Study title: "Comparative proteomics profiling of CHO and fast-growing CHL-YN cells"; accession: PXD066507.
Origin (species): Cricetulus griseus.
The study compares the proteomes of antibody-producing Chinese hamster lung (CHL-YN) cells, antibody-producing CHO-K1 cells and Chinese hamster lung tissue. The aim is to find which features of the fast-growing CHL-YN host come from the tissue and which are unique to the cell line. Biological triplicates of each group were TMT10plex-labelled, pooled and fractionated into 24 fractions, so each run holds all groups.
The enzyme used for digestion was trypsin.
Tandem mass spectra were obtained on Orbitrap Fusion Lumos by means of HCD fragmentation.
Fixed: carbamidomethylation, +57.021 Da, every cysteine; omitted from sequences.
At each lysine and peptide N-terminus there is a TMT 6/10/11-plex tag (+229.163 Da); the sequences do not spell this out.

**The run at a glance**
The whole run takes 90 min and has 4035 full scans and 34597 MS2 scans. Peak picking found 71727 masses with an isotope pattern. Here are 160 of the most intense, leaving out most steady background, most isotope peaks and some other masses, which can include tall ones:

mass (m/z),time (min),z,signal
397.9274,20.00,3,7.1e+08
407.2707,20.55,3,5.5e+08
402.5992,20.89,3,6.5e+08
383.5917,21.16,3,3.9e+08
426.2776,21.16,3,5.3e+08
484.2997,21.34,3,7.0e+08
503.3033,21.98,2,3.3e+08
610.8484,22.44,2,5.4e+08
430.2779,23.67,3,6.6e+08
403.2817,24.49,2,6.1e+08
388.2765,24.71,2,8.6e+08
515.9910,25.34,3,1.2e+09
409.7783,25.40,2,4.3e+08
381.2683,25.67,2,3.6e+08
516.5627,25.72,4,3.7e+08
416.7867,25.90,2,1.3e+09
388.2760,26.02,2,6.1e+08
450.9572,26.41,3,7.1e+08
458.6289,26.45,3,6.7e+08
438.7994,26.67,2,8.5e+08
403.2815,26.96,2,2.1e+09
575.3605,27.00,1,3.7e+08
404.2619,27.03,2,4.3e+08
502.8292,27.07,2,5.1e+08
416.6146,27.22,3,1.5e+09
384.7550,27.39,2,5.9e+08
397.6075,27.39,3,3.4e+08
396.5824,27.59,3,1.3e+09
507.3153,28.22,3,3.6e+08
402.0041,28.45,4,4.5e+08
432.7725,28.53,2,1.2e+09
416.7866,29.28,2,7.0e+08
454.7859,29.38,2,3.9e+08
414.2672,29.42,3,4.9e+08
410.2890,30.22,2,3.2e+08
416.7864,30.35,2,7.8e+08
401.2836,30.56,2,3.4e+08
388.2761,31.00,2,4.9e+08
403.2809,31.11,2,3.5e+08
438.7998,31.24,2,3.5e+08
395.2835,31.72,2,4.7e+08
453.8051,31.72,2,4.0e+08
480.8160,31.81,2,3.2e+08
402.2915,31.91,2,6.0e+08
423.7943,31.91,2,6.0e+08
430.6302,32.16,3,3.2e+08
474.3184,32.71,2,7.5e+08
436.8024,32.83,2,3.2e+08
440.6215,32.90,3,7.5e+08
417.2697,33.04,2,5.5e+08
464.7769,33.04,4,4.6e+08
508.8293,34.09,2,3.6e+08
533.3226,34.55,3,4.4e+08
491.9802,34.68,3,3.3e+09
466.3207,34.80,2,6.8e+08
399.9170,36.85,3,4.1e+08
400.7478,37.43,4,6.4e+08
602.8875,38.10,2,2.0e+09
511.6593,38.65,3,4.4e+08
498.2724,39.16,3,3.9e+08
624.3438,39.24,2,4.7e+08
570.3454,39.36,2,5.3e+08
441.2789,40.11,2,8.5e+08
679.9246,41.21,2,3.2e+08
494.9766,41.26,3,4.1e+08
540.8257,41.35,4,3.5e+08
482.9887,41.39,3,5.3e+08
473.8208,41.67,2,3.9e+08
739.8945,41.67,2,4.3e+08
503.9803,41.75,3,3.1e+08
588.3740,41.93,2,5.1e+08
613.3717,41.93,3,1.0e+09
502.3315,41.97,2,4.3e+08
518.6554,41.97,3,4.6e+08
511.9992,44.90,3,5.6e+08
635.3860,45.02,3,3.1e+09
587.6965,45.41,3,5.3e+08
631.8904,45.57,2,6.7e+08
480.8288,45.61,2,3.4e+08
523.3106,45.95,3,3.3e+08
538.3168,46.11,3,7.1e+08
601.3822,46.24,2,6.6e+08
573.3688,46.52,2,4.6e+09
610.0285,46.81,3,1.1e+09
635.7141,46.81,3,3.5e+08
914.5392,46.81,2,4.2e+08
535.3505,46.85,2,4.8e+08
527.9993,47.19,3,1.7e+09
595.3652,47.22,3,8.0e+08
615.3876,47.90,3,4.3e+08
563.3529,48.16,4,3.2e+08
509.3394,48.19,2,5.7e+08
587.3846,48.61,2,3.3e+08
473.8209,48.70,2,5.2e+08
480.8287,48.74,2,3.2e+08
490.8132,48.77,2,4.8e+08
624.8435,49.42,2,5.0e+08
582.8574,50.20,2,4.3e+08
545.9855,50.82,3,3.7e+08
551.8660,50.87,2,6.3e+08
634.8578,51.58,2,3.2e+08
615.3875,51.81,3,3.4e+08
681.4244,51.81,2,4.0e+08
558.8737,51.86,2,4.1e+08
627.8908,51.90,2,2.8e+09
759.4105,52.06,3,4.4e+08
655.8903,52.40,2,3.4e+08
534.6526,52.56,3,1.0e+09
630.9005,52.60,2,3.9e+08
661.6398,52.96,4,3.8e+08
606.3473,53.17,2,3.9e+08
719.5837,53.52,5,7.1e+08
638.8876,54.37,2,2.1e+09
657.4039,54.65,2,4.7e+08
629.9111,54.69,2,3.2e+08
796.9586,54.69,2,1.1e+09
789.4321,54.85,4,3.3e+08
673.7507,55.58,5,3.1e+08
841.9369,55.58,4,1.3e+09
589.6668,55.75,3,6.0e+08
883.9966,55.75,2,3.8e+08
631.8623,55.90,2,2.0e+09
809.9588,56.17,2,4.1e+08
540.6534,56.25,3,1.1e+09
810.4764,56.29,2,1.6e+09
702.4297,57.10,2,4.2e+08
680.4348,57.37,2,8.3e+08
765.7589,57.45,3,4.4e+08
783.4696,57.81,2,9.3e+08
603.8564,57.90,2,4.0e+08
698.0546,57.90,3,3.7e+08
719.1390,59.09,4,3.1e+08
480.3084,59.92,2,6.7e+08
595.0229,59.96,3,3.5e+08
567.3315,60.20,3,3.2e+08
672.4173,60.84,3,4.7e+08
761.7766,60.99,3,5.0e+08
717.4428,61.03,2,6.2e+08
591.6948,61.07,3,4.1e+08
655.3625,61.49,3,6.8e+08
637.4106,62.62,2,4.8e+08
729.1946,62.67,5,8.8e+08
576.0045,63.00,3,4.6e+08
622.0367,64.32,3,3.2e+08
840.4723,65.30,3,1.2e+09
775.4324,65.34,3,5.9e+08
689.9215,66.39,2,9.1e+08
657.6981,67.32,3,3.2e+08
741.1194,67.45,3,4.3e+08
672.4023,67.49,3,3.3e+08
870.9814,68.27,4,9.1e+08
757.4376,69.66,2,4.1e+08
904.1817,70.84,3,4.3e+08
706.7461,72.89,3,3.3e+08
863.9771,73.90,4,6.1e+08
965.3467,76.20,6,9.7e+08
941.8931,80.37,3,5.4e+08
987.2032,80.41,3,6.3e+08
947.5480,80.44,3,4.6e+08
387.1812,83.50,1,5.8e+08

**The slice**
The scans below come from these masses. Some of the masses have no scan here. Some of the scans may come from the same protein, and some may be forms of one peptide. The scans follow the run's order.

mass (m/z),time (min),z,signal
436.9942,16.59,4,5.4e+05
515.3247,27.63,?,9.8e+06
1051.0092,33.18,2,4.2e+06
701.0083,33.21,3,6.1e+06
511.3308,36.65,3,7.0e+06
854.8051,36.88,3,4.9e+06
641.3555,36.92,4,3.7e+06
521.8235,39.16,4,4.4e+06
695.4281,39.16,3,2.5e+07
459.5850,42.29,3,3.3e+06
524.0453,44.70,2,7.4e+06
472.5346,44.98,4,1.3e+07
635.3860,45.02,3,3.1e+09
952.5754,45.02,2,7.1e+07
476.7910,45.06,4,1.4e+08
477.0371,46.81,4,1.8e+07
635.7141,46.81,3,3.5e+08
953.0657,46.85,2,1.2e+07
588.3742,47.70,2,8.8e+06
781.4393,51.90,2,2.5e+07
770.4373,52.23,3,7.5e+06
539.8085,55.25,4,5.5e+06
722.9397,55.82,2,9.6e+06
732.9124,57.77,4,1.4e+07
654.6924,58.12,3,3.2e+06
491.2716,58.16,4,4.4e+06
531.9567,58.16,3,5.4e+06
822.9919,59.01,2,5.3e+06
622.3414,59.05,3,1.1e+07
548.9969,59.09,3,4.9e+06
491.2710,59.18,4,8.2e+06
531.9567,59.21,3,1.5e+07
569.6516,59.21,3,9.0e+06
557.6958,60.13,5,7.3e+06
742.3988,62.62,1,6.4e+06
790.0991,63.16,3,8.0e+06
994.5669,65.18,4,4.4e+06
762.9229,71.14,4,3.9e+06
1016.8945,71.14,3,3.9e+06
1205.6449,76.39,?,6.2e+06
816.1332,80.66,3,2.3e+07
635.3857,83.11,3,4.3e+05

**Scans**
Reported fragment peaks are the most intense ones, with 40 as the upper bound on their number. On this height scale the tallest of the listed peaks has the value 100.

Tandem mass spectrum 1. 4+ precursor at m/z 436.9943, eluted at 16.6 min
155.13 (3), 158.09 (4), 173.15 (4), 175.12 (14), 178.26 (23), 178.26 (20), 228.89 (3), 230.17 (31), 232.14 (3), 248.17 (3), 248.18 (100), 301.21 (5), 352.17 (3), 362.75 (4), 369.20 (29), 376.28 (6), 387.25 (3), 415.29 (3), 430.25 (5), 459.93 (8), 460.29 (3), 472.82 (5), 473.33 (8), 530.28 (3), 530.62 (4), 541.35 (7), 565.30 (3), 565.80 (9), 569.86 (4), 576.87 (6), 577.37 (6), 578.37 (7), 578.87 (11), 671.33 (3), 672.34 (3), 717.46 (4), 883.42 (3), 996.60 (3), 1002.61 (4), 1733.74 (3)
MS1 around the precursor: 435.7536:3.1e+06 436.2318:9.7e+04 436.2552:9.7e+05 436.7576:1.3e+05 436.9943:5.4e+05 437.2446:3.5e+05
Possible identities: unassigned

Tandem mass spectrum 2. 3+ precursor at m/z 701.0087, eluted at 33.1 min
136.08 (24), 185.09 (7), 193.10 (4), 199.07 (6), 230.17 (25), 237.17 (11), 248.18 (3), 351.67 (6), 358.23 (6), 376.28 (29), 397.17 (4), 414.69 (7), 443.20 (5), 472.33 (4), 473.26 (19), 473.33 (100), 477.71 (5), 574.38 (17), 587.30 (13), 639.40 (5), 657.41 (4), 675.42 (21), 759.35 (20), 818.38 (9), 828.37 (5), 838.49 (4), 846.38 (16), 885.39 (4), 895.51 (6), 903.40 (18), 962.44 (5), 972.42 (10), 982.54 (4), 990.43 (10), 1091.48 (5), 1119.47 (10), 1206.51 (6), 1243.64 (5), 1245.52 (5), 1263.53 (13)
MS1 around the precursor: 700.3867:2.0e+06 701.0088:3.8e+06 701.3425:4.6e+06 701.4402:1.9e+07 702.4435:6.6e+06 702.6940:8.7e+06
Possible identities: {"GADNDGSGSESGYTTPK": "confident"}
Assigned peaks:
immonium Y 136.08
cleaved tag 230.17
y2^2+ 237.17
b2 358.23
y1 376.28
b3 473.26
y2 473.33
y3 574.38
b4 587.30
y4-H2O 657.41
y4 675.42
b6 759.35
a7 818.38
b7-H2O 828.37
y5 838.49
b7 846.38
b8-H2O 885.39
y6 895.51
b8 903.40
a9 962.44
b9-H2O 972.42
y7 982.54
b9 990.43
a10 1091.48
b10 1119.47
b11 1206.51
b12-H2O 1245.52
b12 1263.53

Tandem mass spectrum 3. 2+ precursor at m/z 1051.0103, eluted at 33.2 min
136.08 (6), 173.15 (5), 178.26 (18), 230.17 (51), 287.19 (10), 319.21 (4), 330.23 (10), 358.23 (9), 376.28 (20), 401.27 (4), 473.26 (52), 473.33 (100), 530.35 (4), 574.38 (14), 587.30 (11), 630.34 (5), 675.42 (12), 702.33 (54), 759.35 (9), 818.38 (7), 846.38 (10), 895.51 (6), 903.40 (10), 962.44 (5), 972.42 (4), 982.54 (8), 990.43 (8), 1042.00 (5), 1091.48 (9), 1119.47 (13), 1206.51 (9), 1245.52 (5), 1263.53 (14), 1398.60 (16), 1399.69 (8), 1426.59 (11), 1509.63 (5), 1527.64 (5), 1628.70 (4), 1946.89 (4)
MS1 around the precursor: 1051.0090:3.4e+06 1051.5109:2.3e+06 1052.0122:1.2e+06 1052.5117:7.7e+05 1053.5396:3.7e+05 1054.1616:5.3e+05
The same neutral mass as scan 2, in a different charge state and at about the same time. Recurring here: that scan's b11, b12, y1, y2, y3, y4, y6 and y7.
Possible identities: {"GADNDGSGSESGYTTPK": "confident"}
Assigned peaks:
immonium Y 136.08
cleaved tag 230.17
b1 287.19
a2 330.23
b2 358.23
y1 376.28
b3 473.26
y2 473.33
y3 574.38
b4 587.30
y4 675.42
b5 702.33
b6 759.35
a7 818.38
b7 846.38
y6 895.51
b8 903.40
a9 962.44
b9-H2O 972.42
y7 982.54
b9 990.43
p-H2O^2+ 1042.00
a10 1091.48
b10 1119.47
b11 1206.51
b12-H2O 1245.52
b12 1263.53
a13 1398.60
y12 1399.69
b13 1426.59
b14-H2O 1509.63
b14 1527.64
b15 1628.70

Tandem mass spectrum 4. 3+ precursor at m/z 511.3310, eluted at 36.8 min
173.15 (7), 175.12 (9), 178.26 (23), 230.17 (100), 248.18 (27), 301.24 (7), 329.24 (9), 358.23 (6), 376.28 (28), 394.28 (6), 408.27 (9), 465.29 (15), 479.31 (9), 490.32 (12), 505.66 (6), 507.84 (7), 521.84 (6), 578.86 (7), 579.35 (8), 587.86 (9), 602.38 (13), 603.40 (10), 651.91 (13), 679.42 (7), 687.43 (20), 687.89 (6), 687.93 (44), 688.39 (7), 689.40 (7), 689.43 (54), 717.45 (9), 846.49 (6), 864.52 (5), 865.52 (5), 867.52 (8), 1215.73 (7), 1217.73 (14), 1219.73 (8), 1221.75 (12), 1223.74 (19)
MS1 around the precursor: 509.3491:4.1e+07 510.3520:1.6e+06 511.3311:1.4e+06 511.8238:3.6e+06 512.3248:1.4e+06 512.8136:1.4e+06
Possible identities: {"VKENLNK": "confident"}
Assigned peaks:
cleaved tag 230.17
a1 301.24
b1 329.24
y1 376.28
b3^2+ 408.27
b4^2+ 465.29
y2 490.32
p-NH3^3+ 505.66
b5^2+ 521.84
b6^2+ 578.86
y6^2+ 602.38
y3 603.40
y4 717.45
y5 846.49

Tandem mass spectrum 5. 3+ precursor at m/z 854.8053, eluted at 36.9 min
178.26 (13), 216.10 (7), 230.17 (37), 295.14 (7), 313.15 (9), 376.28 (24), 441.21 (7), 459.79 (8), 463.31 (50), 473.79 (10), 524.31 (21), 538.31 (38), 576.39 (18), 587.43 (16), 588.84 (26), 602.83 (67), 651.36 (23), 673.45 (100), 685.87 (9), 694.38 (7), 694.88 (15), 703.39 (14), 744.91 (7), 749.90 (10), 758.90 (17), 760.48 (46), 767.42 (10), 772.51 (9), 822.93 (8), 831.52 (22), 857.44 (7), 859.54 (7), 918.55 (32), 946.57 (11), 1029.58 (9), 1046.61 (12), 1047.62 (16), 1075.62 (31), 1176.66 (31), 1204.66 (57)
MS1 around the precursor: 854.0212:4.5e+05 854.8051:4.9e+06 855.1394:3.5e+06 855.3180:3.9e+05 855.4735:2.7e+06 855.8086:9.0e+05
Possible identities: {"KANSSEEPSQQSASPLSK": "confident"}
Assigned peaks:
SQ internal 216.10
cleaved tag 230.17
PSQ-H2O internal 295.14
PSQ internal 313.15
y1 376.28
PSQQ internal 441.21
y2 463.31
b5^2+ 473.79
b6^2+ 538.31
y3 576.39
b1 587.43
b7^2+ 602.83
b8^2+ 651.36
y4 673.45
b9-H2O^2+ 685.87
b9^2+ 694.88
b10-H2O^2+ 749.90
b10^2+ 758.90
y5 760.48
b3 772.51
b11^2+ 822.93
y6 831.52
b12-H2O^2+ 857.44
b4 859.54
y7 918.55
b5 946.57
y8-NH3 1029.58
y8 1046.61
a6 1047.62
b6 1075.62
a7 1176.66
b7 1204.66

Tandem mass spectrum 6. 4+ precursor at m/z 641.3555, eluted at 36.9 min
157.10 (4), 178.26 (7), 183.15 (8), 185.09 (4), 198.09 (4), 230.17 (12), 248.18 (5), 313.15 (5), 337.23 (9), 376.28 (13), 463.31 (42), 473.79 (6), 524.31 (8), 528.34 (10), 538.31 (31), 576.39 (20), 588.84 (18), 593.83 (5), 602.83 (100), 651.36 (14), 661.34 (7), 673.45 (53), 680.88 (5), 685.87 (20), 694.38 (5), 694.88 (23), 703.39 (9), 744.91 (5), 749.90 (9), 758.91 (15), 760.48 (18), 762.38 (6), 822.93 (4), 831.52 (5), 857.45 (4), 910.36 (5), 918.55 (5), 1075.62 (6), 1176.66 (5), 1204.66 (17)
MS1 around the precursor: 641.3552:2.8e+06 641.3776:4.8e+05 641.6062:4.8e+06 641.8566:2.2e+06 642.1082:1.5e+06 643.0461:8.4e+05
The same neutral mass as scan 5, in a different charge state and at about the same time. Recurring here: that scan's b11^2+, y1, y2, y3, y4, y5, y6 and y7.
Possible identities: {"KANSSEEPSQQSASPLSK": "confident"}
Assigned peaks:
PS-CO internal 157.10
PS internal 185.09
cleaved tag 230.17
PSQ internal 313.15
y4^2+ 337.23
y1 376.28
y2 463.31
b5^2+ 473.79
b6^2+ 538.31
y3 576.39
b7-H2O^2+ 593.83
b7^2+ 602.83
b8^2+ 651.36
y4 673.45
b9-H2O^2+ 685.87
b9^2+ 694.88
b10-H2O^2+ 749.90
b10^2+ 758.91
y5 760.48
b11^2+ 822.93
y6 831.52
b12-H2O^2+ 857.45
y7 918.55
b6 1075.62
a7 1176.66
b7 1204.66

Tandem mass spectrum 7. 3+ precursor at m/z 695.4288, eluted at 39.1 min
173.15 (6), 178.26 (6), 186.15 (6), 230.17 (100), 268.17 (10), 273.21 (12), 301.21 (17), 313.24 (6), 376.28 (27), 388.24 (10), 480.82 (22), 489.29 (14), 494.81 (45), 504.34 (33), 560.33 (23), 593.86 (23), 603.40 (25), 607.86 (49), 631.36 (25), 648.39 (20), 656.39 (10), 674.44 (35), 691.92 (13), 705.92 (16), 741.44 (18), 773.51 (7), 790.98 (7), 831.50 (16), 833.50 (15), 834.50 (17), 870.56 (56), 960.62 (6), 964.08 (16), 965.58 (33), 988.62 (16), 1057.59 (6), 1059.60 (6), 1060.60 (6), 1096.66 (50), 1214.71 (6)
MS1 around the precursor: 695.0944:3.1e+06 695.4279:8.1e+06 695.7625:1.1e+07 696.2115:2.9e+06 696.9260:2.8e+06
Possible identities: {"ASTAAKPEPVAVQK": "confident"}
Assigned peaks:
cleaved tag 230.17
PVA internal 268.17
a1 273.21
b1 301.21
y1 376.28
b2 388.24
b3 489.29
b6^2+ 494.81
y2 504.34
b4 560.33
y3 603.40
b8^2+ 607.86
b5 631.36
b9^2+ 656.39
y4 674.44
b10^2+ 705.92
b11^2+ 741.44
y5 773.51
b12^2+ 790.98
y6 870.56
a6 960.62
b6 988.62
y8 1096.66
b8 1214.71

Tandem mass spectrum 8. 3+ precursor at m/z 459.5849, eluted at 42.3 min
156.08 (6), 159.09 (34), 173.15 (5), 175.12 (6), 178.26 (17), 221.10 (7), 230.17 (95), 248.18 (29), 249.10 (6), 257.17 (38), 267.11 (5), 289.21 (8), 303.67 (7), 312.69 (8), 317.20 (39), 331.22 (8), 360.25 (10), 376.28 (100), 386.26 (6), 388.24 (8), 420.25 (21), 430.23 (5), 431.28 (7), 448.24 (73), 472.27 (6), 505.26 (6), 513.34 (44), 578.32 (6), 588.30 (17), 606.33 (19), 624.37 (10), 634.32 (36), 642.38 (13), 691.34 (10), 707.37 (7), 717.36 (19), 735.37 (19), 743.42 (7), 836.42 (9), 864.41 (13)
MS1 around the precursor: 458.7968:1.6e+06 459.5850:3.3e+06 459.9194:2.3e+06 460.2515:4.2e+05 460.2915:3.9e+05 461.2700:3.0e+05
Possible identities: {"SMWTEHK": "confident"}
Assigned peaks:
immonium W 159.09
cleaved tag 230.17
EH-H2O internal 249.10
y2^2+ 257.17
EH internal 267.11
a1 289.21
y3-H2O^2+ 312.69
b1 317.20
y1 376.28
a2 420.25
b2-H2O 430.23
b2 448.24
y2 513.34
a3 606.33
y3-H2O 624.37
b3 634.32
y3 642.38
a4 707.37
b4-H2O 717.36
b4 735.37
y4 743.42
a5 836.42
b5 864.41

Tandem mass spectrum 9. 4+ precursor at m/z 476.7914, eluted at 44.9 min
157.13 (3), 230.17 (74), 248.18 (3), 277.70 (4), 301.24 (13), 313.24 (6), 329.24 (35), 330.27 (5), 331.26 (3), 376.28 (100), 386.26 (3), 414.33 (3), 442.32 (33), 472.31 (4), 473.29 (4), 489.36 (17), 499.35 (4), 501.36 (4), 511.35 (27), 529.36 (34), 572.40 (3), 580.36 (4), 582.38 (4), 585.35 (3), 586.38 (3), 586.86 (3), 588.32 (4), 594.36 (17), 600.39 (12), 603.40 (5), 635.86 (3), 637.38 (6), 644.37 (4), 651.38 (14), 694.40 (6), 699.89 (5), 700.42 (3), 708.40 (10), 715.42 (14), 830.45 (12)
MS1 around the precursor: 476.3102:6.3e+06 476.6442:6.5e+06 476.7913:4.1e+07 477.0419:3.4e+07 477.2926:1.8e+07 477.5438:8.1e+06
Possible identities: {"VLSADDKNNIK": "confident"}
Assigned peaks:
cleaved tag 230.17
a1 301.24
b1 329.24
y1 376.28
a2 414.33
b2 442.32
KN internal 472.31
DK internal 473.29
y2 489.36
a3 501.36
b3-H2O 511.35
b3 529.36
a4 572.40
b4-H2O 582.38
b7-H2O^2+ 585.35
y3-NH3 586.38
y6-NH3^2+ 586.86
DDK internal 588.32
b7^2+ 594.36
b4 600.39
y3 603.40
y7-NH3^2+ 644.37
b8^2+ 651.38
b9-NH3^2+ 699.89
y4-NH3 700.42
b9^2+ 708.40
b5 715.42
b6 830.45

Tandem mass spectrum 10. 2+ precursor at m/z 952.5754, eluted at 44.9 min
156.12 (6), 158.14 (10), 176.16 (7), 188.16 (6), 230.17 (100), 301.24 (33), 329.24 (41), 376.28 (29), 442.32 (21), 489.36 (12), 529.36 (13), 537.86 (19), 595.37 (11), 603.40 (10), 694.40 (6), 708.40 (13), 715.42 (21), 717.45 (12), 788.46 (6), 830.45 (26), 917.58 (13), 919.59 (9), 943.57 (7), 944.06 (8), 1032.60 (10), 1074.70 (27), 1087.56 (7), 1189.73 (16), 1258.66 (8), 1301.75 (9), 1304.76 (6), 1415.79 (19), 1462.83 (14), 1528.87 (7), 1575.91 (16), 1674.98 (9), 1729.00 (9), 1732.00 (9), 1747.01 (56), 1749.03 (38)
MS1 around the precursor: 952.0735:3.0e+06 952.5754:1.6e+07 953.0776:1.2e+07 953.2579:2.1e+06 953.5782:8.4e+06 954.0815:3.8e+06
The same neutral mass as scan 9, at another charge and at about the same time. The peaks in common include scan 9's b2, b3, b5, b6, b9^2+, y1, y2 and y3.
Possible identities: {"VLSADDKNNIK": "confident"}
Assigned peaks:
cleaved tag 230.17
a1 301.24
b1 329.24
y1 376.28
b2 442.32
y2 489.36
b3 529.36
y5^2+ 537.86
y6^2+ 595.37
y3 603.40
b9^2+ 708.40
b5 715.42
y4 717.45
y10^2+ 788.46
b6 830.45
p-H2O^2+ 943.57
p-NH3^2+ 944.06
y5 1074.70
y6 1189.73
b8 1301.75
y7 1304.76
b9 1415.79
y9 1462.83
b10 1528.87
y10 1575.91

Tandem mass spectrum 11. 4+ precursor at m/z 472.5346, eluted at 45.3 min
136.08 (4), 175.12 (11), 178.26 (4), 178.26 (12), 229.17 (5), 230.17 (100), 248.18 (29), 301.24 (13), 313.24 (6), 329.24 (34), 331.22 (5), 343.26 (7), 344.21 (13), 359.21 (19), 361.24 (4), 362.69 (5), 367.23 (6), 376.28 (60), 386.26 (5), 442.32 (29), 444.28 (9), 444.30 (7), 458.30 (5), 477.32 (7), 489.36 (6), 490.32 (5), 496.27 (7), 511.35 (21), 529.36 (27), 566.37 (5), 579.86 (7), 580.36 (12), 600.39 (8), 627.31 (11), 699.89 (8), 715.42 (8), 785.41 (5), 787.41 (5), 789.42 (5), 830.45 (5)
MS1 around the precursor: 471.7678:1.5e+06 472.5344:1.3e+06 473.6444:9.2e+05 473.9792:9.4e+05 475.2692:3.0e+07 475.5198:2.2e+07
Possible identities: {"VLSADDKNN(-nh3)IK": "doubtful", "VLSADDKN(-nh3)NIK": "doubtful"}
Assigned peaks for the leading candidate:
cleaved tag 230.17
a1 301.24
b1 329.24
y1 376.28
b2 442.32
y2 489.36
b3-H2O 511.35
b3 529.36
b4 600.39
b9^2+ 699.89
b5 715.42
b6 830.45

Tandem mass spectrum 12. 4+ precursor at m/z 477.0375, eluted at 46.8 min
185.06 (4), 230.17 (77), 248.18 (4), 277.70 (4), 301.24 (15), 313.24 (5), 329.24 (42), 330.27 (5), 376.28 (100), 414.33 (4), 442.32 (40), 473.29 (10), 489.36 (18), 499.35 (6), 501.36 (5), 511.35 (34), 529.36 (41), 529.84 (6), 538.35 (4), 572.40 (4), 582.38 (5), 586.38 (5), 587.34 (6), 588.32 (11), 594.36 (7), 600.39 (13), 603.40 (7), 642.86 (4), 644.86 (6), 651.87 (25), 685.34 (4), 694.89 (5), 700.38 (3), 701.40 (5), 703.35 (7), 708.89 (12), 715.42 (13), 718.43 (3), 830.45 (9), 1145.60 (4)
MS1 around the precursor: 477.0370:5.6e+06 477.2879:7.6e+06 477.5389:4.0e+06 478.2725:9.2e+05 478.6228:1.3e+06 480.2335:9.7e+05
Relative to scan 9, the neutral mass is about 0.98 Da heavier. Shared peaks include that scan's b3, b4, b5, b6, b7^2+, y1, y2 and y3. Moved by the same mass, divided by the ion's charge: scan 9's b8^2+ to 651.87, b9^2+ to 708.89.
Possible identities: {"VLSADDKN(deam)NIK": "confident"}
Assigned peaks:
cleaved tag 230.17
a1 301.24
b1 329.24
y1 376.28
a2 414.33
b2 442.32
DK internal 473.29
y2 489.36
a3 501.36
b3-H2O 511.35
b3 529.36
y5-NH3^2+ 529.84
y5^2+ 538.35
a4 572.40
b4-H2O 582.38
y3-NH3 586.38
y6-NH3^2+ 587.34
DDK internal 588.32
b7^2+ 594.36
b4 600.39
y3 603.40
b8-H2O^2+ 642.86
y7-NH3^2+ 644.86
b8^2+ 651.87
b9-NH3^2+ 700.38
y4-NH3 701.40
DDKN(deam) internal 703.35
b9^2+ 708.89
b5 715.42
y4 718.43
b6 830.45

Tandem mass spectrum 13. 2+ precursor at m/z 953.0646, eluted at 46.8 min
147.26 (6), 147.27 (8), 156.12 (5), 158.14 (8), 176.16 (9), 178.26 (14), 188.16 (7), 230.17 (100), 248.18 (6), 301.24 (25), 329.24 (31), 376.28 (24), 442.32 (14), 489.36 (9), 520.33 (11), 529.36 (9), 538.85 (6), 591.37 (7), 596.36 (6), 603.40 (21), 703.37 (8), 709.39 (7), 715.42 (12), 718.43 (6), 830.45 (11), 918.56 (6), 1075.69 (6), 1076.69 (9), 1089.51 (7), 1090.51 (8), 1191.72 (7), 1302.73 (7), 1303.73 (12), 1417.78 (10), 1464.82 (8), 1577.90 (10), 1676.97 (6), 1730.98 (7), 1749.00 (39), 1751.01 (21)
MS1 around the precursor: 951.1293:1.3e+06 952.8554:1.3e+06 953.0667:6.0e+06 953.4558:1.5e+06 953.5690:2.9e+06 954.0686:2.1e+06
Same neutral mass as scan 12, at another charge and at about the same time. Recurring here: that scan's b2, b3, b5, b6, y1, y2, y3 and y4.
Possible identities: {"VLSADDKN(deam)NIK": "confident"}
Assigned peaks:
cleaved tag 230.17
a1 301.24
b1 329.24
y1 376.28
b2 442.32
y2 489.36
b3 529.36
y3 603.40
b5 715.42
y4 718.43
b6 830.45
y5 1075.69
b8 1302.73

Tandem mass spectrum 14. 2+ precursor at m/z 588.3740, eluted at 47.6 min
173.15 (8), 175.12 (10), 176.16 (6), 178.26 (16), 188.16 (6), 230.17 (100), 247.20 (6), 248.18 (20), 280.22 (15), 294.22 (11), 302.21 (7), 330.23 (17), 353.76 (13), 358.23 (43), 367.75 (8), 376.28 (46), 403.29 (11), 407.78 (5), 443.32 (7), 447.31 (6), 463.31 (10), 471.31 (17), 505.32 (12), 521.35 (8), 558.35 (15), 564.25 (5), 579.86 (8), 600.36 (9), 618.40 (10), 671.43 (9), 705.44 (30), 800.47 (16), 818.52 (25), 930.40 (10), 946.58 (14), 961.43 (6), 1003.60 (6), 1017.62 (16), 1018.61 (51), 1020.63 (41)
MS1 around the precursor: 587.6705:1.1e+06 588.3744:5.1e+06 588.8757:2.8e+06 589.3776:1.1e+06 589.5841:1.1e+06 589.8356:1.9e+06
Possible identities: none found

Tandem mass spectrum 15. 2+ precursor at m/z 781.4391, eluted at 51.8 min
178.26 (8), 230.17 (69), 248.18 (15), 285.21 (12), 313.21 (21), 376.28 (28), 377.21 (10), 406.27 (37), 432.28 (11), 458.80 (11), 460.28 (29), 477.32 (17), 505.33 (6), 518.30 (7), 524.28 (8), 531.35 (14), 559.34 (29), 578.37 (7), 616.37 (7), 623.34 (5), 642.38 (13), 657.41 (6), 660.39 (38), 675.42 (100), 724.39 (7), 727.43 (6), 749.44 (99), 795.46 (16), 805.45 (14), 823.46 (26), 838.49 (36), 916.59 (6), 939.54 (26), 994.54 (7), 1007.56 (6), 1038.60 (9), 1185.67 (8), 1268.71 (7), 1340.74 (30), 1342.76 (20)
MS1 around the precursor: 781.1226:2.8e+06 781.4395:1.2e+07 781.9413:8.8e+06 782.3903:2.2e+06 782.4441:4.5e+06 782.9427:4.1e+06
Possible identities: {"M(ox)FVTYPTTK": "confident"}
Assigned peaks:
cleaved tag 230.17
y1 376.28
b1 377.21
b2-CH4SO 460.28
y2 477.32
b2 524.28
b3-CH4SO 559.34
y3 578.37
b3 623.34
y4-H2O 657.41
b4-CH4SO 660.39
y4 675.42
b4 724.39
p-CH4SO^2+ 749.44
b5-CH4SO 823.46
y5 838.49
y6 939.54
y7 1038.60
y8 1185.67

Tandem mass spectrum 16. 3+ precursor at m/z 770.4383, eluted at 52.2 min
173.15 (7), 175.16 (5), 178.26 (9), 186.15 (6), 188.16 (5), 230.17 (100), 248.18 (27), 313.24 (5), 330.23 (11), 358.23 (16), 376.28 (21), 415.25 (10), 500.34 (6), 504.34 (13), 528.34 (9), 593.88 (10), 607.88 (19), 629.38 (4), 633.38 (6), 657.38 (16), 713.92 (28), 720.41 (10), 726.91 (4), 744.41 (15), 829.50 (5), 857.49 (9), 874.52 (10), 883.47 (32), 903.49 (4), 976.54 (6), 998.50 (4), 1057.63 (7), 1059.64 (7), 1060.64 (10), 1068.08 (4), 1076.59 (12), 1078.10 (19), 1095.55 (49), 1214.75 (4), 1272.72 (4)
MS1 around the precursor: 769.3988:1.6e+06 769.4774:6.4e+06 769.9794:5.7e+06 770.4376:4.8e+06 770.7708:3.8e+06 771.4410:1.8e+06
Possible identities: {"QGLESLKPDYSEQK": "confident"}
Assigned peaks:
cleaved tag 230.17
a1 330.23
b1 358.23
y1 376.28
b2 415.25
a3 500.34
y2 504.34
b3 528.34
b7^2+ 607.88
a4 629.38
y3 633.38
b4 657.38
b9^2+ 713.92
y4 720.41
y8^2+ 726.91
b5 744.41
a6 829.50
b6 857.49
y5 883.47
b12^2+ 903.49
y13^2+ 976.54
y6 998.50
y7 1095.55
b7 1214.75

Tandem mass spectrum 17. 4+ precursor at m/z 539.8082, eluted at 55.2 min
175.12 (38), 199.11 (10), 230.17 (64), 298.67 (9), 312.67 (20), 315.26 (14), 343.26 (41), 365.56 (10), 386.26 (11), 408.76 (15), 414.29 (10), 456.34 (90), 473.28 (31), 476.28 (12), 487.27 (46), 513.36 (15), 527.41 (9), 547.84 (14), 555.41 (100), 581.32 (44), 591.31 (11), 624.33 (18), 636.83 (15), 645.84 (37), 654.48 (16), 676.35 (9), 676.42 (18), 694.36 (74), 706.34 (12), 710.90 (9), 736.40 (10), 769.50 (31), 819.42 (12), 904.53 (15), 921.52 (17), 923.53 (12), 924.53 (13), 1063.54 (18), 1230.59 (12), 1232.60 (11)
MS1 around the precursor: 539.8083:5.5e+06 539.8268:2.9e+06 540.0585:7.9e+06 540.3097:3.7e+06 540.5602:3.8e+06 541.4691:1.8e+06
Possible identities: {"LLVVDPETDEHFKR": "confident"}
Assigned peaks:
y1 175.12
cleaved tag 230.17
a1 315.26
b1 343.26
y4^2+ 408.76
b2 456.34
y5^2+ 473.28
a3 527.41
b3 555.41
y7^2+ 581.32
y8-H2O^2+ 636.83
y8^2+ 645.84
b4 654.48
y9^2+ 694.36
b5 769.50

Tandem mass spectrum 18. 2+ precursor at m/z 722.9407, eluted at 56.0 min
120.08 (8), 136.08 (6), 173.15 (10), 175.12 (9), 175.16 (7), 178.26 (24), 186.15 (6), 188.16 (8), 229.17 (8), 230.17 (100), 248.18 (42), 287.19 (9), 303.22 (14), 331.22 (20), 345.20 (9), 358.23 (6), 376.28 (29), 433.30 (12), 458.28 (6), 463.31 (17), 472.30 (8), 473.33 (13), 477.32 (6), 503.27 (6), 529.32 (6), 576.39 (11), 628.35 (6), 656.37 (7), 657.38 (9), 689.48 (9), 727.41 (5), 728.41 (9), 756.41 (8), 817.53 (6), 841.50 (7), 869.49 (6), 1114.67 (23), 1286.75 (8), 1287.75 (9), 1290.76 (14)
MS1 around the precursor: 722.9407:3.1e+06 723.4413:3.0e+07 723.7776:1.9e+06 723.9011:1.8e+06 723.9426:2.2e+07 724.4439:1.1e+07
Possible identities: {"TPAEQLLSK": "confident"}
Assigned peaks:
cleaved tag 230.17
a1 303.22
b1 331.22
y1 376.28
y2 463.31
y3 576.39
b4 628.35
y4 689.48
b5 756.41
y5 817.53
b6 869.49
y8 1114.67
Probably mixed in: DLAQALQTK, charge 2, m/z 723.44; its peaks: b2 458.28, y2 477.32, b3 529.32, b4 657.38, b5 728.41, b6 841.50

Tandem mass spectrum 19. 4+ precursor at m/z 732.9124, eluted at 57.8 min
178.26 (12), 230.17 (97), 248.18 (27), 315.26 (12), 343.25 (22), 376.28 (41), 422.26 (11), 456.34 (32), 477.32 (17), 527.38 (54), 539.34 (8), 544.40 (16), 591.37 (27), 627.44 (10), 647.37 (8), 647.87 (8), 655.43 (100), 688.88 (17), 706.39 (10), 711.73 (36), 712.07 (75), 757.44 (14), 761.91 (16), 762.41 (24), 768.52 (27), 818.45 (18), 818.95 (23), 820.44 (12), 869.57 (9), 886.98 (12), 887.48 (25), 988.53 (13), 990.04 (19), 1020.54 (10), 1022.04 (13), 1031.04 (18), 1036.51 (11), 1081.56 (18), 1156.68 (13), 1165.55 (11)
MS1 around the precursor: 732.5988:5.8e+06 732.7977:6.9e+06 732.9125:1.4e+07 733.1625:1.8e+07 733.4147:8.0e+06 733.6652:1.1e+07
Possible identities: {"ILAQITGTEHLKESENDNTK": "confident"}
Assigned peaks:
cleaved tag 230.17
a1 315.26
b1 343.25
y1 376.28
b2 456.34
y2 477.32
b3 527.38
y3 591.37
a4 627.44
b10^2+ 647.37
b10^2+ iso1 647.87
b4 655.43
y4 706.39
y9^2+ 761.91
y9^2+ iso1 762.41
b5 768.52
y10^2+ 818.45
y10^2+ iso1 818.95
y5 820.44
b6 869.57
y11^2+ 886.98
y11^2+ iso1 887.48
y7 1036.51
b9 1156.68
y8 1165.55

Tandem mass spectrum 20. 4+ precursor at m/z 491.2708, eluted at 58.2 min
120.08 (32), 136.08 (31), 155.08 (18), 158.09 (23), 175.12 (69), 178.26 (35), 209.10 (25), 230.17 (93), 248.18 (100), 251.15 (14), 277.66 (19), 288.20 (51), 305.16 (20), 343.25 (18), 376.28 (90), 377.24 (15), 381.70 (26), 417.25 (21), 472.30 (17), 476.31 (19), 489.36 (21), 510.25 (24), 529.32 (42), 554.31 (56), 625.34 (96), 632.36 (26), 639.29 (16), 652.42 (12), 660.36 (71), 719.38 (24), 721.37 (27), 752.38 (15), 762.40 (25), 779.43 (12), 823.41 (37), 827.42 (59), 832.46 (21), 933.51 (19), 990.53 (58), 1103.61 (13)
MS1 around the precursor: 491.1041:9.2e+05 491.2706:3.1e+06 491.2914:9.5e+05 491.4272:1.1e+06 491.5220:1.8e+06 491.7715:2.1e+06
Possible identities: {"PGTLSSLSDLHAHELR": "fairly confident"}
Assigned peaks:
y1-NH3 158.09
y1 175.12
cleaved tag 230.17
y4^2+ 277.66
y2 288.20
y6^2+ 381.70
y3 417.25
y4 554.31
y5 625.34
b11-H2O^2+ 660.36
y6 762.40

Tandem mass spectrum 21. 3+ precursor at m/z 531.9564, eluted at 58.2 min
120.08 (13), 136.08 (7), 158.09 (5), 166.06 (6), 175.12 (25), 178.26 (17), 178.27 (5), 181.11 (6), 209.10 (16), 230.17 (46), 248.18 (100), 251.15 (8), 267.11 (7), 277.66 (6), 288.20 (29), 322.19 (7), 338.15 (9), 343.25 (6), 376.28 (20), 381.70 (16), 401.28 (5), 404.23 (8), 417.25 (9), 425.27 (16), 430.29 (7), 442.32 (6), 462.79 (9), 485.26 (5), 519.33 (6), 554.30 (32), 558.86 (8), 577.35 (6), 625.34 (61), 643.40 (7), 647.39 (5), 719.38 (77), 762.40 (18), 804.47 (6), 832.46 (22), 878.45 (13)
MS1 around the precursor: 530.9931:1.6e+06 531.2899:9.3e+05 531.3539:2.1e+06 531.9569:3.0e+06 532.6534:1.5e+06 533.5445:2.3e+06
Against scan 20, the neutral mass is about 368.21 Da lighter. The two peak together, so the shorter may have broken off the longer in the ion source. Recurring here: that scan's y1, y2, y3, y4, y4^2+, y5, y6 and y6^2+.
Possible identities: {"SSLSDLHAHELR": "confident"}
Assigned peaks:
y1-NH3 158.09
y1 175.12
HA-CO internal 181.11
HA internal 209.10
cleaved tag 230.17
LH internal 251.15
HE internal 267.11
y4^2+ 277.66
y2 288.20
LHA internal 322.19
AHE internal 338.15
y6^2+ 381.70
b2 404.23
y3 417.25
b7^2+ 485.26
y4 554.30
y5 625.34
b5 719.38
y6 762.40
a6 804.47
b6 832.46

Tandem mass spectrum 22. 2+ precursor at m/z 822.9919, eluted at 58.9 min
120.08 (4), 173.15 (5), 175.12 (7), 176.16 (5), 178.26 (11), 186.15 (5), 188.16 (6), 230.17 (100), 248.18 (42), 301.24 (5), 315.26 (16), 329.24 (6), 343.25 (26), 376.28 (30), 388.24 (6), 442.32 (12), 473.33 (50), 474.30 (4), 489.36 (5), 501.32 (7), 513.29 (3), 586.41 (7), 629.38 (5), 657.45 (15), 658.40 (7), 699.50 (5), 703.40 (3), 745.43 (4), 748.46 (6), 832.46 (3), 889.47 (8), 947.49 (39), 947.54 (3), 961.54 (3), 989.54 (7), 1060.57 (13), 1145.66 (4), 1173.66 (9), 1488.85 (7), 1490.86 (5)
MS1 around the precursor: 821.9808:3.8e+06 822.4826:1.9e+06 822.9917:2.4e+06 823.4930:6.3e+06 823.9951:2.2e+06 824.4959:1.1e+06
Possible identities: {"IMQETGVPALK": "confident"}
Assigned peaks:
cleaved tag 230.17
a1 315.26
b1 343.25
y1 376.28
b2 474.30
y2 489.36
y4 657.45
b6 889.47

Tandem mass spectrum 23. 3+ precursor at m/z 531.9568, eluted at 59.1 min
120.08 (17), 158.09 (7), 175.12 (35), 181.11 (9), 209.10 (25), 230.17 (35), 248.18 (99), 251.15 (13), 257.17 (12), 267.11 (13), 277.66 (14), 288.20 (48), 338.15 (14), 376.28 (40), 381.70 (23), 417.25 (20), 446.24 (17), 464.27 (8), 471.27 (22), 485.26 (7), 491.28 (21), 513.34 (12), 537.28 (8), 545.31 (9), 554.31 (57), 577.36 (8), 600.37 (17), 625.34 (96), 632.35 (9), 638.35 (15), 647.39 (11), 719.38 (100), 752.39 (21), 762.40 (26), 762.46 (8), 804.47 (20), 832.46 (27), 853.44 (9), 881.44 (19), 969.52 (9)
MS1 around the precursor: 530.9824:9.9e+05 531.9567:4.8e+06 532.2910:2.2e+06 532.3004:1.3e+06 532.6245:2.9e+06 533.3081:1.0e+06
Same precursor as scan 21. Shared peaks include that scan's y1, y2, y3, y4, y4^2+, y5, y6 and y6^2+.
Possible identities: {"SSLSDLHAHELR": "confident"}
Assigned peaks:
y1-NH3 158.09
y1 175.12
HA-CO internal 181.11
HA internal 209.10
cleaved tag 230.17
LH internal 251.15
HE internal 267.11
y4^2+ 277.66
y2 288.20
AHE internal 338.15
y6^2+ 381.70
y3 417.25
b7^2+ 485.26
y4-NH3 537.28
y4 554.31
y5 625.34
b5 719.38
y6 762.40
a6 804.47
b6 832.46
b7 969.52

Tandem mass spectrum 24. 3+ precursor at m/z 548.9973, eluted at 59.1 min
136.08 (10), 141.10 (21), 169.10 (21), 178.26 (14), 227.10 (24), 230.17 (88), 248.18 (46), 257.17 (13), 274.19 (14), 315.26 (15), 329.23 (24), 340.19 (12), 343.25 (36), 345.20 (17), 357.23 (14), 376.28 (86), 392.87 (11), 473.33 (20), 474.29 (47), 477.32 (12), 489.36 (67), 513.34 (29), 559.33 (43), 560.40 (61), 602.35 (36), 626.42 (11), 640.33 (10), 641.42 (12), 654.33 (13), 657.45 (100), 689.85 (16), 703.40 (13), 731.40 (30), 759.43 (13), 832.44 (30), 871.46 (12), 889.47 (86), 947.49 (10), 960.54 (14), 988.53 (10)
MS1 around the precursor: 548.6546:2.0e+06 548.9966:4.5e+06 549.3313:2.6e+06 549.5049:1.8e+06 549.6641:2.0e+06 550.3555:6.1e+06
Same neutral mass as scan 22, at another charge and at about the same time. The peaks in common include scan 22's b1, b2, b6, y1, y2 and y4.
Possible identities: {"IMQETGVPALK": "confident"}
Assigned peaks:
PA-CO internal 141.10
PA internal 169.10
cleaved tag 230.17
a1 315.26
y4^2+ 329.23
b1 343.25
y1 376.28
b2 474.29
y2 489.36
y3 560.40
b3 602.35
y4 657.45
a4 703.40
b4 731.40
b5 832.44
b6-H2O 871.46
b6 889.47
a7 960.54
b7 988.53

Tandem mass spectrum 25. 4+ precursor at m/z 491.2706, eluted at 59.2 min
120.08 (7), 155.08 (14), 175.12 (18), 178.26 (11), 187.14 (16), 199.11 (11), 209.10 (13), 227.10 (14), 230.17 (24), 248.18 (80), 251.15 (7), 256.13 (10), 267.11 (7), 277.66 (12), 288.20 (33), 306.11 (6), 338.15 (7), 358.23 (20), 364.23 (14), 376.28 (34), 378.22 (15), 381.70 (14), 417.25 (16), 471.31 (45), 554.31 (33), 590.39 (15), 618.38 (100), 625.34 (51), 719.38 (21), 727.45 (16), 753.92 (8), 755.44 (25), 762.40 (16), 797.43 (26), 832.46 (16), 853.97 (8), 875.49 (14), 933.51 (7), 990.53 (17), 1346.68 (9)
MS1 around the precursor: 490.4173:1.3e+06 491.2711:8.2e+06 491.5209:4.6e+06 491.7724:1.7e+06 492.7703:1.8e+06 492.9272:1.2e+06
Same precursor as scan 20. Recurring here: scan 20's y1, y2, y3, y4, y4^2+, y5, y6 and y6^2+.
Possible identities: {"PGTLSSLSDLHAHELR": "confident"}
Assigned peaks:
y1 175.12
cleaved tag 230.17
y4^2+ 277.66
y2 288.20
AHE internal 338.15
y6^2+ 381.70
y3 417.25
y4 554.31
y5 625.34
y6 762.40
y7 875.49
y12-H2O 1346.68

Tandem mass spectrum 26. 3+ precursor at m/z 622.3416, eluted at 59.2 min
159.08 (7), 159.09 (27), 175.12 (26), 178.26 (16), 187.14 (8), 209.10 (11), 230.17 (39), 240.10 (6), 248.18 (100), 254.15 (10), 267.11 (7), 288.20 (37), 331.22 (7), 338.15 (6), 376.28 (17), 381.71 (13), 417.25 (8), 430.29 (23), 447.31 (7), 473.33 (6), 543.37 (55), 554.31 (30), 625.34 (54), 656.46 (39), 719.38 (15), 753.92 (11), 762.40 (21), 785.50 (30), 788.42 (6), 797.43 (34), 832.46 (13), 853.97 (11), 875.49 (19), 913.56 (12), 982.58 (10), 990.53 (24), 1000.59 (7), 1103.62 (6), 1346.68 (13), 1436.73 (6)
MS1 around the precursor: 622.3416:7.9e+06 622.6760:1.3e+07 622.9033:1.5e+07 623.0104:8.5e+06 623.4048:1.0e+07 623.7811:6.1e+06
Against scan 25, this peptide measures about 97.05 Da lighter. The peaks in common include that scan's y1, y2, y3, y4, y5, y6 and y6^2+.
Possible identities: {"GTLSSLSDLHAHELR": "confident"}
Assigned peaks:
y1 175.12
cleaved tag 230.17
y2 288.20
AHE internal 338.15
y6^2+ 381.71
y3 417.25
a3 473.33
y4 554.31
y5 625.34
y6 762.40
b8 990.53
b9 1103.62
y12-H2O 1346.68

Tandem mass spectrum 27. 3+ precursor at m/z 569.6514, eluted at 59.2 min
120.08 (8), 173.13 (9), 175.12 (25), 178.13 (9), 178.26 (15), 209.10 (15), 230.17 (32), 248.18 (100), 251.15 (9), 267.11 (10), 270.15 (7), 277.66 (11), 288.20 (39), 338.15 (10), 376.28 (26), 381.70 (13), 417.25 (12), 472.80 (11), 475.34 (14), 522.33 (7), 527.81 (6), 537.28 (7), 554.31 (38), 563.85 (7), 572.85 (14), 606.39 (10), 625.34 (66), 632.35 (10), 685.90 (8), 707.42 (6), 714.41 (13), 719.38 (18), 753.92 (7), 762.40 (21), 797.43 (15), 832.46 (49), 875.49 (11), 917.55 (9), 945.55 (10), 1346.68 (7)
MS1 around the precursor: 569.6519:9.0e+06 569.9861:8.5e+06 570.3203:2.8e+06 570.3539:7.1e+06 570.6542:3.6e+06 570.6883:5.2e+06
Against scan 23, this peptide measures about 113.08 Da heavier. The two peak together, so the shorter may have broken off the longer in the ion source. Recurring here: that scan's y1, y2, y3, y4, y4^2+, y5, y6 and y6^2+. Moved by the same mass: that scan's b5 to 832.46 (b6 here), b6 to 945.55 (b7 here).
Possible identities: {"LSSLSDLHAHELR": "confident"}
Assigned peaks:
y1 175.12
HA internal 209.10
cleaved tag 230.17
LH internal 251.15
HE internal 267.11
y4^2+ 277.66
y2 288.20
AHE internal 338.15
y6^2+ 381.70
y3 417.25
y4-NH3 537.28
y4 554.31
y5 625.34
y6 762.40
b6 832.46
y7 875.49
a7 917.55
b7 945.55
y12-H2O 1346.68

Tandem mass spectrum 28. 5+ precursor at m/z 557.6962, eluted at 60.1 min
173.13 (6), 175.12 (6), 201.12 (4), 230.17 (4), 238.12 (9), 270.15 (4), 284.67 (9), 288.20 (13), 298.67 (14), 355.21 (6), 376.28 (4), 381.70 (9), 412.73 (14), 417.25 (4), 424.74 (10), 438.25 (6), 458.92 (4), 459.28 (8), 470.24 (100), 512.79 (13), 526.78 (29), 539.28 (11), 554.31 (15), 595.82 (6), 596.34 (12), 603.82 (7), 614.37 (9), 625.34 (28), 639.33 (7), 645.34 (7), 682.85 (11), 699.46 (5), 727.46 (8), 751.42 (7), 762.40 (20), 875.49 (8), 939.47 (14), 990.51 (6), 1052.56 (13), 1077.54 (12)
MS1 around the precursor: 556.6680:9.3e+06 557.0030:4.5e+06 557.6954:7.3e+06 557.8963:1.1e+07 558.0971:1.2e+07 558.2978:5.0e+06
Relative to scan 20, this peptide measures about 822.39 Da heavier. The peaks in common include that scan's y1, y2, y3, y4, y5, y6 and y6^2+.
Possible identities: {"AASHLDDLPGTLSSLSDLHAHELR": "confident"}
Assigned peaks:
LS-CO internal 173.13
y1 175.12
LS internal 201.12
cleaved tag 230.17
y2 288.20
b4^2+ 298.67
b5^2+ 355.21
y6^2+ 381.70
b6^2+ 412.73
y3 417.25
y7^2+ 438.25
b3 459.28
b7^2+ 470.24
b8^2+ 526.78
y9^2+ 539.28
y4 554.31
y10^2+ 595.82
b4 596.34
b10^2+ 603.82
y5 625.34
y11^2+ 639.33
b11-H2O^2+ 645.34
y12^2+ 682.85
y6 762.40
y7 875.49
b7 939.47
y8 990.51
b8 1052.56
y9 1077.54

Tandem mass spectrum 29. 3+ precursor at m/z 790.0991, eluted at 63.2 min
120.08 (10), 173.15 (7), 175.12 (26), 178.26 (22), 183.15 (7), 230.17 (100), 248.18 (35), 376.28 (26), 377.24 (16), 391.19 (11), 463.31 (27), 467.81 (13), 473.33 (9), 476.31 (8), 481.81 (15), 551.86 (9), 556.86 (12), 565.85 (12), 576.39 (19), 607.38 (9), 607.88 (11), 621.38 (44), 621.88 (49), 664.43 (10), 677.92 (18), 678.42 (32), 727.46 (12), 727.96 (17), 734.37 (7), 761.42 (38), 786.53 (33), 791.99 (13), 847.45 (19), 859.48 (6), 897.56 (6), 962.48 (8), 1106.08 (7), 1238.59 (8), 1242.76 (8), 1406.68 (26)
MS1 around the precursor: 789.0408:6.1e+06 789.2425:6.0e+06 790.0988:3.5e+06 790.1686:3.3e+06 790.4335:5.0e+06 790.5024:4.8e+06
Possible identities: {"FVKEPAFEDITLESER": "confident"}
Assigned peaks:
immonium F 120.08
y1 175.12
cleaved tag 230.17
b1 377.24
y3 391.19
b2 476.31
b4^2+ 481.81
b6^2+ 565.85
y6 734.37
b9^2+ 761.42
y7 847.45
b11-H2O^2+ 859.48
y8 962.48
y10 1238.59
y12 1406.68

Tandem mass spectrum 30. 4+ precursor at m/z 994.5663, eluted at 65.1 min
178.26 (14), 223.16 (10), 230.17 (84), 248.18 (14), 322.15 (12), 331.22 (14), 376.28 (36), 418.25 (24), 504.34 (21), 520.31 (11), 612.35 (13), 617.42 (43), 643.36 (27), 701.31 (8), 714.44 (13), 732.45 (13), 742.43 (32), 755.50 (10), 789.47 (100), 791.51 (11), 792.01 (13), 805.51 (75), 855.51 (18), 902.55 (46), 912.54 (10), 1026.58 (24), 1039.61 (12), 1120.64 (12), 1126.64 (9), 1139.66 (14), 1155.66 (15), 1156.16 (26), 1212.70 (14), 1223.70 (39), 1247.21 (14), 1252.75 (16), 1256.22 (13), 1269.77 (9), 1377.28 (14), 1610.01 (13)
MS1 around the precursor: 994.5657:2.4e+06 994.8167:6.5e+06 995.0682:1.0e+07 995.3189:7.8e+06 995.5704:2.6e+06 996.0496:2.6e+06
Possible identities: {"TSPQVLGNILKPGTTESGALSLEPSHIGDLQK": "confident"}
Assigned peaks:
cleaved tag 230.17
PSH internal 322.15
b1 331.22
y1 376.28
b2 418.25
y2 504.34
y7^2+ 520.31
y9^2+ 612.35
y3 617.42
b4 643.36
y4-H2O 714.44
y4 732.45
b5 742.43
y5 789.47
b11^2+ 805.51
b6 855.51
y6 902.55
b7 912.54
b8 1026.58
y7 1039.61
y8 1126.64
b9 1139.66
b19^2+ 1155.66
b19^2+ iso1 1156.16
y9 1223.70
b21-NH3^2+ 1247.21
b10 1252.75
b11 1610.01

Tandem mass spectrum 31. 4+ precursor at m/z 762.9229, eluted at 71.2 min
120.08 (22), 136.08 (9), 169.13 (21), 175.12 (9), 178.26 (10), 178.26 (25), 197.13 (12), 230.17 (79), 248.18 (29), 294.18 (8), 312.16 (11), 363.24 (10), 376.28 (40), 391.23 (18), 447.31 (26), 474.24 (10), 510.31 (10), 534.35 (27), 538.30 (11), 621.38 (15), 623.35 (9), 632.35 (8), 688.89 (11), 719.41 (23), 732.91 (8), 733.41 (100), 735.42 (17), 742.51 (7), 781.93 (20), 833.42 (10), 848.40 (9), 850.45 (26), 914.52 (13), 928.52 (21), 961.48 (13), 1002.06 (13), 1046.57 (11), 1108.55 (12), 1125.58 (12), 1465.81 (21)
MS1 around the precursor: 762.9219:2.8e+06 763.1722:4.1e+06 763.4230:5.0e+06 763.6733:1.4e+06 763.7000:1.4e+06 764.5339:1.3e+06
Possible identities: {"EDSWTLFKPPPVFPVDNSSAK": "confident"}
Assigned peaks:
immonium F 120.08
PV-CO internal 169.13
PV internal 197.13
cleaved tag 230.17
PPV internal 294.18
PVD internal 312.16
y1 376.28
PPPV internal 391.23
y2 447.31
b2 474.24
y3 534.35
PPPVF internal 538.30
y4 621.38
b8^2+ 733.41
y5 735.42
b9^2+ 781.93
y6-NH3 833.42
b5 848.40
y6 850.45
b12^2+ 928.52
b6 961.48
b13^2+ 1002.06
y8 1046.57
b7 1108.55
b8 1465.81

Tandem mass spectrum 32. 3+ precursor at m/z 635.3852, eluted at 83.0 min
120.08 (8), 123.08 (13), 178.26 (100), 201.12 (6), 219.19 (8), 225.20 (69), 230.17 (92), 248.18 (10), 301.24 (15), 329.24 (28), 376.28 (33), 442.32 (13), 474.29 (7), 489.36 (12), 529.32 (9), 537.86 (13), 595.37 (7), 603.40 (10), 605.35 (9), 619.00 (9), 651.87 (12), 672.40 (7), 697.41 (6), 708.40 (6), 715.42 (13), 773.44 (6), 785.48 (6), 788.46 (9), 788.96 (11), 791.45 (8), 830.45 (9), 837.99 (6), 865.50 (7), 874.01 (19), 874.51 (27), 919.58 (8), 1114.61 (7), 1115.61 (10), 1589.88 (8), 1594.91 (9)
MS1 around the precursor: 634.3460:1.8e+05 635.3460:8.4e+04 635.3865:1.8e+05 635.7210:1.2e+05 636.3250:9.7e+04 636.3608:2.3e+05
Same neutral mass as scan 10, in a different charge state, but 38 min later. The peaks in common include scan 10's b6, b9^2+, y1, y2, y3, y5^2+, y6^2+ and y10^2+.
Possible identities: {"VLSADDKNNIK": "confident"}
Assigned peaks:
cleaved tag 230.17
a1 301.24
b1 329.24
y1 376.28
b2 442.32
y2 489.36
y5^2+ 537.86
y6^2+ 595.37
y3 603.40
b5-H2O 697.41
b9^2+ 708.40
b5 715.42
y10^2+ 788.46
y10^2+ iso1 788.96
b6 830.45

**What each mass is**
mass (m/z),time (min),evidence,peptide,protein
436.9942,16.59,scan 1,not assigned,-
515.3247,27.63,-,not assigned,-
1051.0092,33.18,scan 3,GADNDGSGSESGYTTPK,Nuclear FMR1 interacting protein 2 (A0A8C2MPD8)
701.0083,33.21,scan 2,GADNDGSGSESGYTTPK,Nuclear FMR1 interacting protein 2 (A0A8C2MPD8)
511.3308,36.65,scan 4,VKENLNK,Nuclear FMR1 interacting protein 2 (A0A8C2MPD8)
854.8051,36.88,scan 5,KANSSEEPSQQSASPLSK,Pdlim5
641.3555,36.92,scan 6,KANSSEEPSQQSASPLSK,Pdlim5
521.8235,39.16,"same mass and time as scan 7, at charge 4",ASTAAKPEPVAVQK,Pdlim5
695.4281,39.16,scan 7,ASTAAKPEPVAVQK,Pdlim5
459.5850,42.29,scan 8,SMWTEHK,Pre-mRNA-processing factor 40 homolog A (G3IDS0)
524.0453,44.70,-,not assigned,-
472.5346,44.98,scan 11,VLSADDKNN(-nh3)IK (only a guess),"Hemoglobin subunit alpha (G3HBR8) (or a close relative), if the peptide is right"
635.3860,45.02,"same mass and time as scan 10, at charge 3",VLSADDKNNIK,Hemoglobin subunit alpha (G3HBR8) (or a close relative)
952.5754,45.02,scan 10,VLSADDKNNIK,Hemoglobin subunit alpha (G3HBR8) (or a close relative)
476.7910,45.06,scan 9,VLSADDKNNIK,Hemoglobin subunit alpha (G3HBR8) (or a close relative)
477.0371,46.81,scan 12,VLSADDKN(deam)NIK,Hemoglobin subunit alpha (G3HBR8) (or a close relative)
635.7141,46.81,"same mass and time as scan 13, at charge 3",VLSADDKN(deam)NIK,Hemoglobin subunit alpha (G3HBR8) (or a close relative)
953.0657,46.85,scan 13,VLSADDKN(deam)NIK,Hemoglobin subunit alpha (G3HBR8) (or a close relative)
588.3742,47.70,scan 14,not assigned,-
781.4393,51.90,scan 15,M(ox)FVTYPTTK,Hemoglobin subunit alpha (G3HBR8) (or a close relative)
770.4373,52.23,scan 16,QGLESLKPDYSEQK,Nuclear FMR1 interacting protein 2 (A0A8C2MPD8)
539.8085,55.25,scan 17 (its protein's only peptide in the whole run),LLVVDPETDEHFKR,Nherf2 (rests on one peptide)
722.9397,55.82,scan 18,TPAEQLLSK,Pre-mRNA-processing factor 40 homolog A (G3IDS0)
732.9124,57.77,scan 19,ILAQITGTEHLKESENDNTK,Pdlim5
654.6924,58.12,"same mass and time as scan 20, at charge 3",PGTLSSLSDLHAHELR,Hemoglobin subunit alpha (G3HBR8) (or a close relative)
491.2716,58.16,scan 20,PGTLSSLSDLHAHELR,Hemoglobin subunit alpha (G3HBR8) (or a close relative)
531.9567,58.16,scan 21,SSLSDLHAHELR,Hemoglobin subunit alpha (G3HBR8) (or a close relative)
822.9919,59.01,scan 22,IMQETGVPALK,Nuclear FMR1 interacting protein 2 (A0A8C2MPD8)
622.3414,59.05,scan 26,GTLSSLSDLHAHELR,Hemoglobin subunit alpha (G3HBR8) (or a close relative)
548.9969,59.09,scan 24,IMQETGVPALK,Nuclear FMR1 interacting protein 2 (A0A8C2MPD8)
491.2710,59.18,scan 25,PGTLSSLSDLHAHELR,Hemoglobin subunit alpha (G3HBR8) (or a close relative)
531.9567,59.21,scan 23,SSLSDLHAHELR,Hemoglobin subunit alpha (G3HBR8) (or a close relative)
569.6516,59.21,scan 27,LSSLSDLHAHELR,Hemoglobin subunit alpha (G3HBR8) (or a close relative)
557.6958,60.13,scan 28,AASHLDDLPGTLSSLSDLHAHELR,Hemoglobin subunit alpha (G3HBR8) (or a close relative)
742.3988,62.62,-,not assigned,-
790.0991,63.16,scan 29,FVKEPAFEDITLESER,Pre-mRNA-processing factor 40 homolog A (G3IDS0)
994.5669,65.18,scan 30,TSPQVLGNILKPGTTESGALSLEPSHIGDLQK,Nuclear FMR1 interacting protein 2 (A0A8C2MPD8)
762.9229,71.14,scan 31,EDSWTLFKPPPVFPVDNSSAK,Nuclear FMR1 interacting protein 2 (A0A8C2MPD8)
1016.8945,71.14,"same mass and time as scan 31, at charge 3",EDSWTLFKPPPVFPVDNSSAK,Nuclear FMR1 interacting protein 2 (A0A8C2MPD8)
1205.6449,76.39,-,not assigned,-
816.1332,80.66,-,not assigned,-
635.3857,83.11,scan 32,VLSADDKNNIK,Hemoglobin subunit alpha (G3HBR8) (or a close relative)

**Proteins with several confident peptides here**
- Scans 2, 3, 4, 16, 22, 24, 30 and 31: 6 peptides of Nuclear FMR1 interacting protein 2 (LOC100757378, A0A8C2MPD8). These scans cover residues 213-229, 251-275, 337-357, 368-374 and 577-608 of its 700 residues.
- Scans 5, 6, 7 and 19: 3 peptides of PDZ and LIM domain 5 (Pdlim5, A0A8C2N3Z8). These scans cover residues 84-97 and 285-322 of its 592 residues.
- Scans 8, 18 and 29: 3 peptides of Pre-mRNA-processing factor 40 homolog A (I79_021853, G3IDS0). These scans cover residues 31-37, 63-71 and 657-672 of its 714 residues.
- Scans 9, 10, 12, 13, 15, 20, 21, 23, 25, 26, 27, 28 and 32: 7 peptides of Hemoglobin subunit alpha (LOC113836650, G3HBR8). These scans cover residues 2-12, 33-41 and 70-93 of its 142 residues. Scan 11 may belong here too.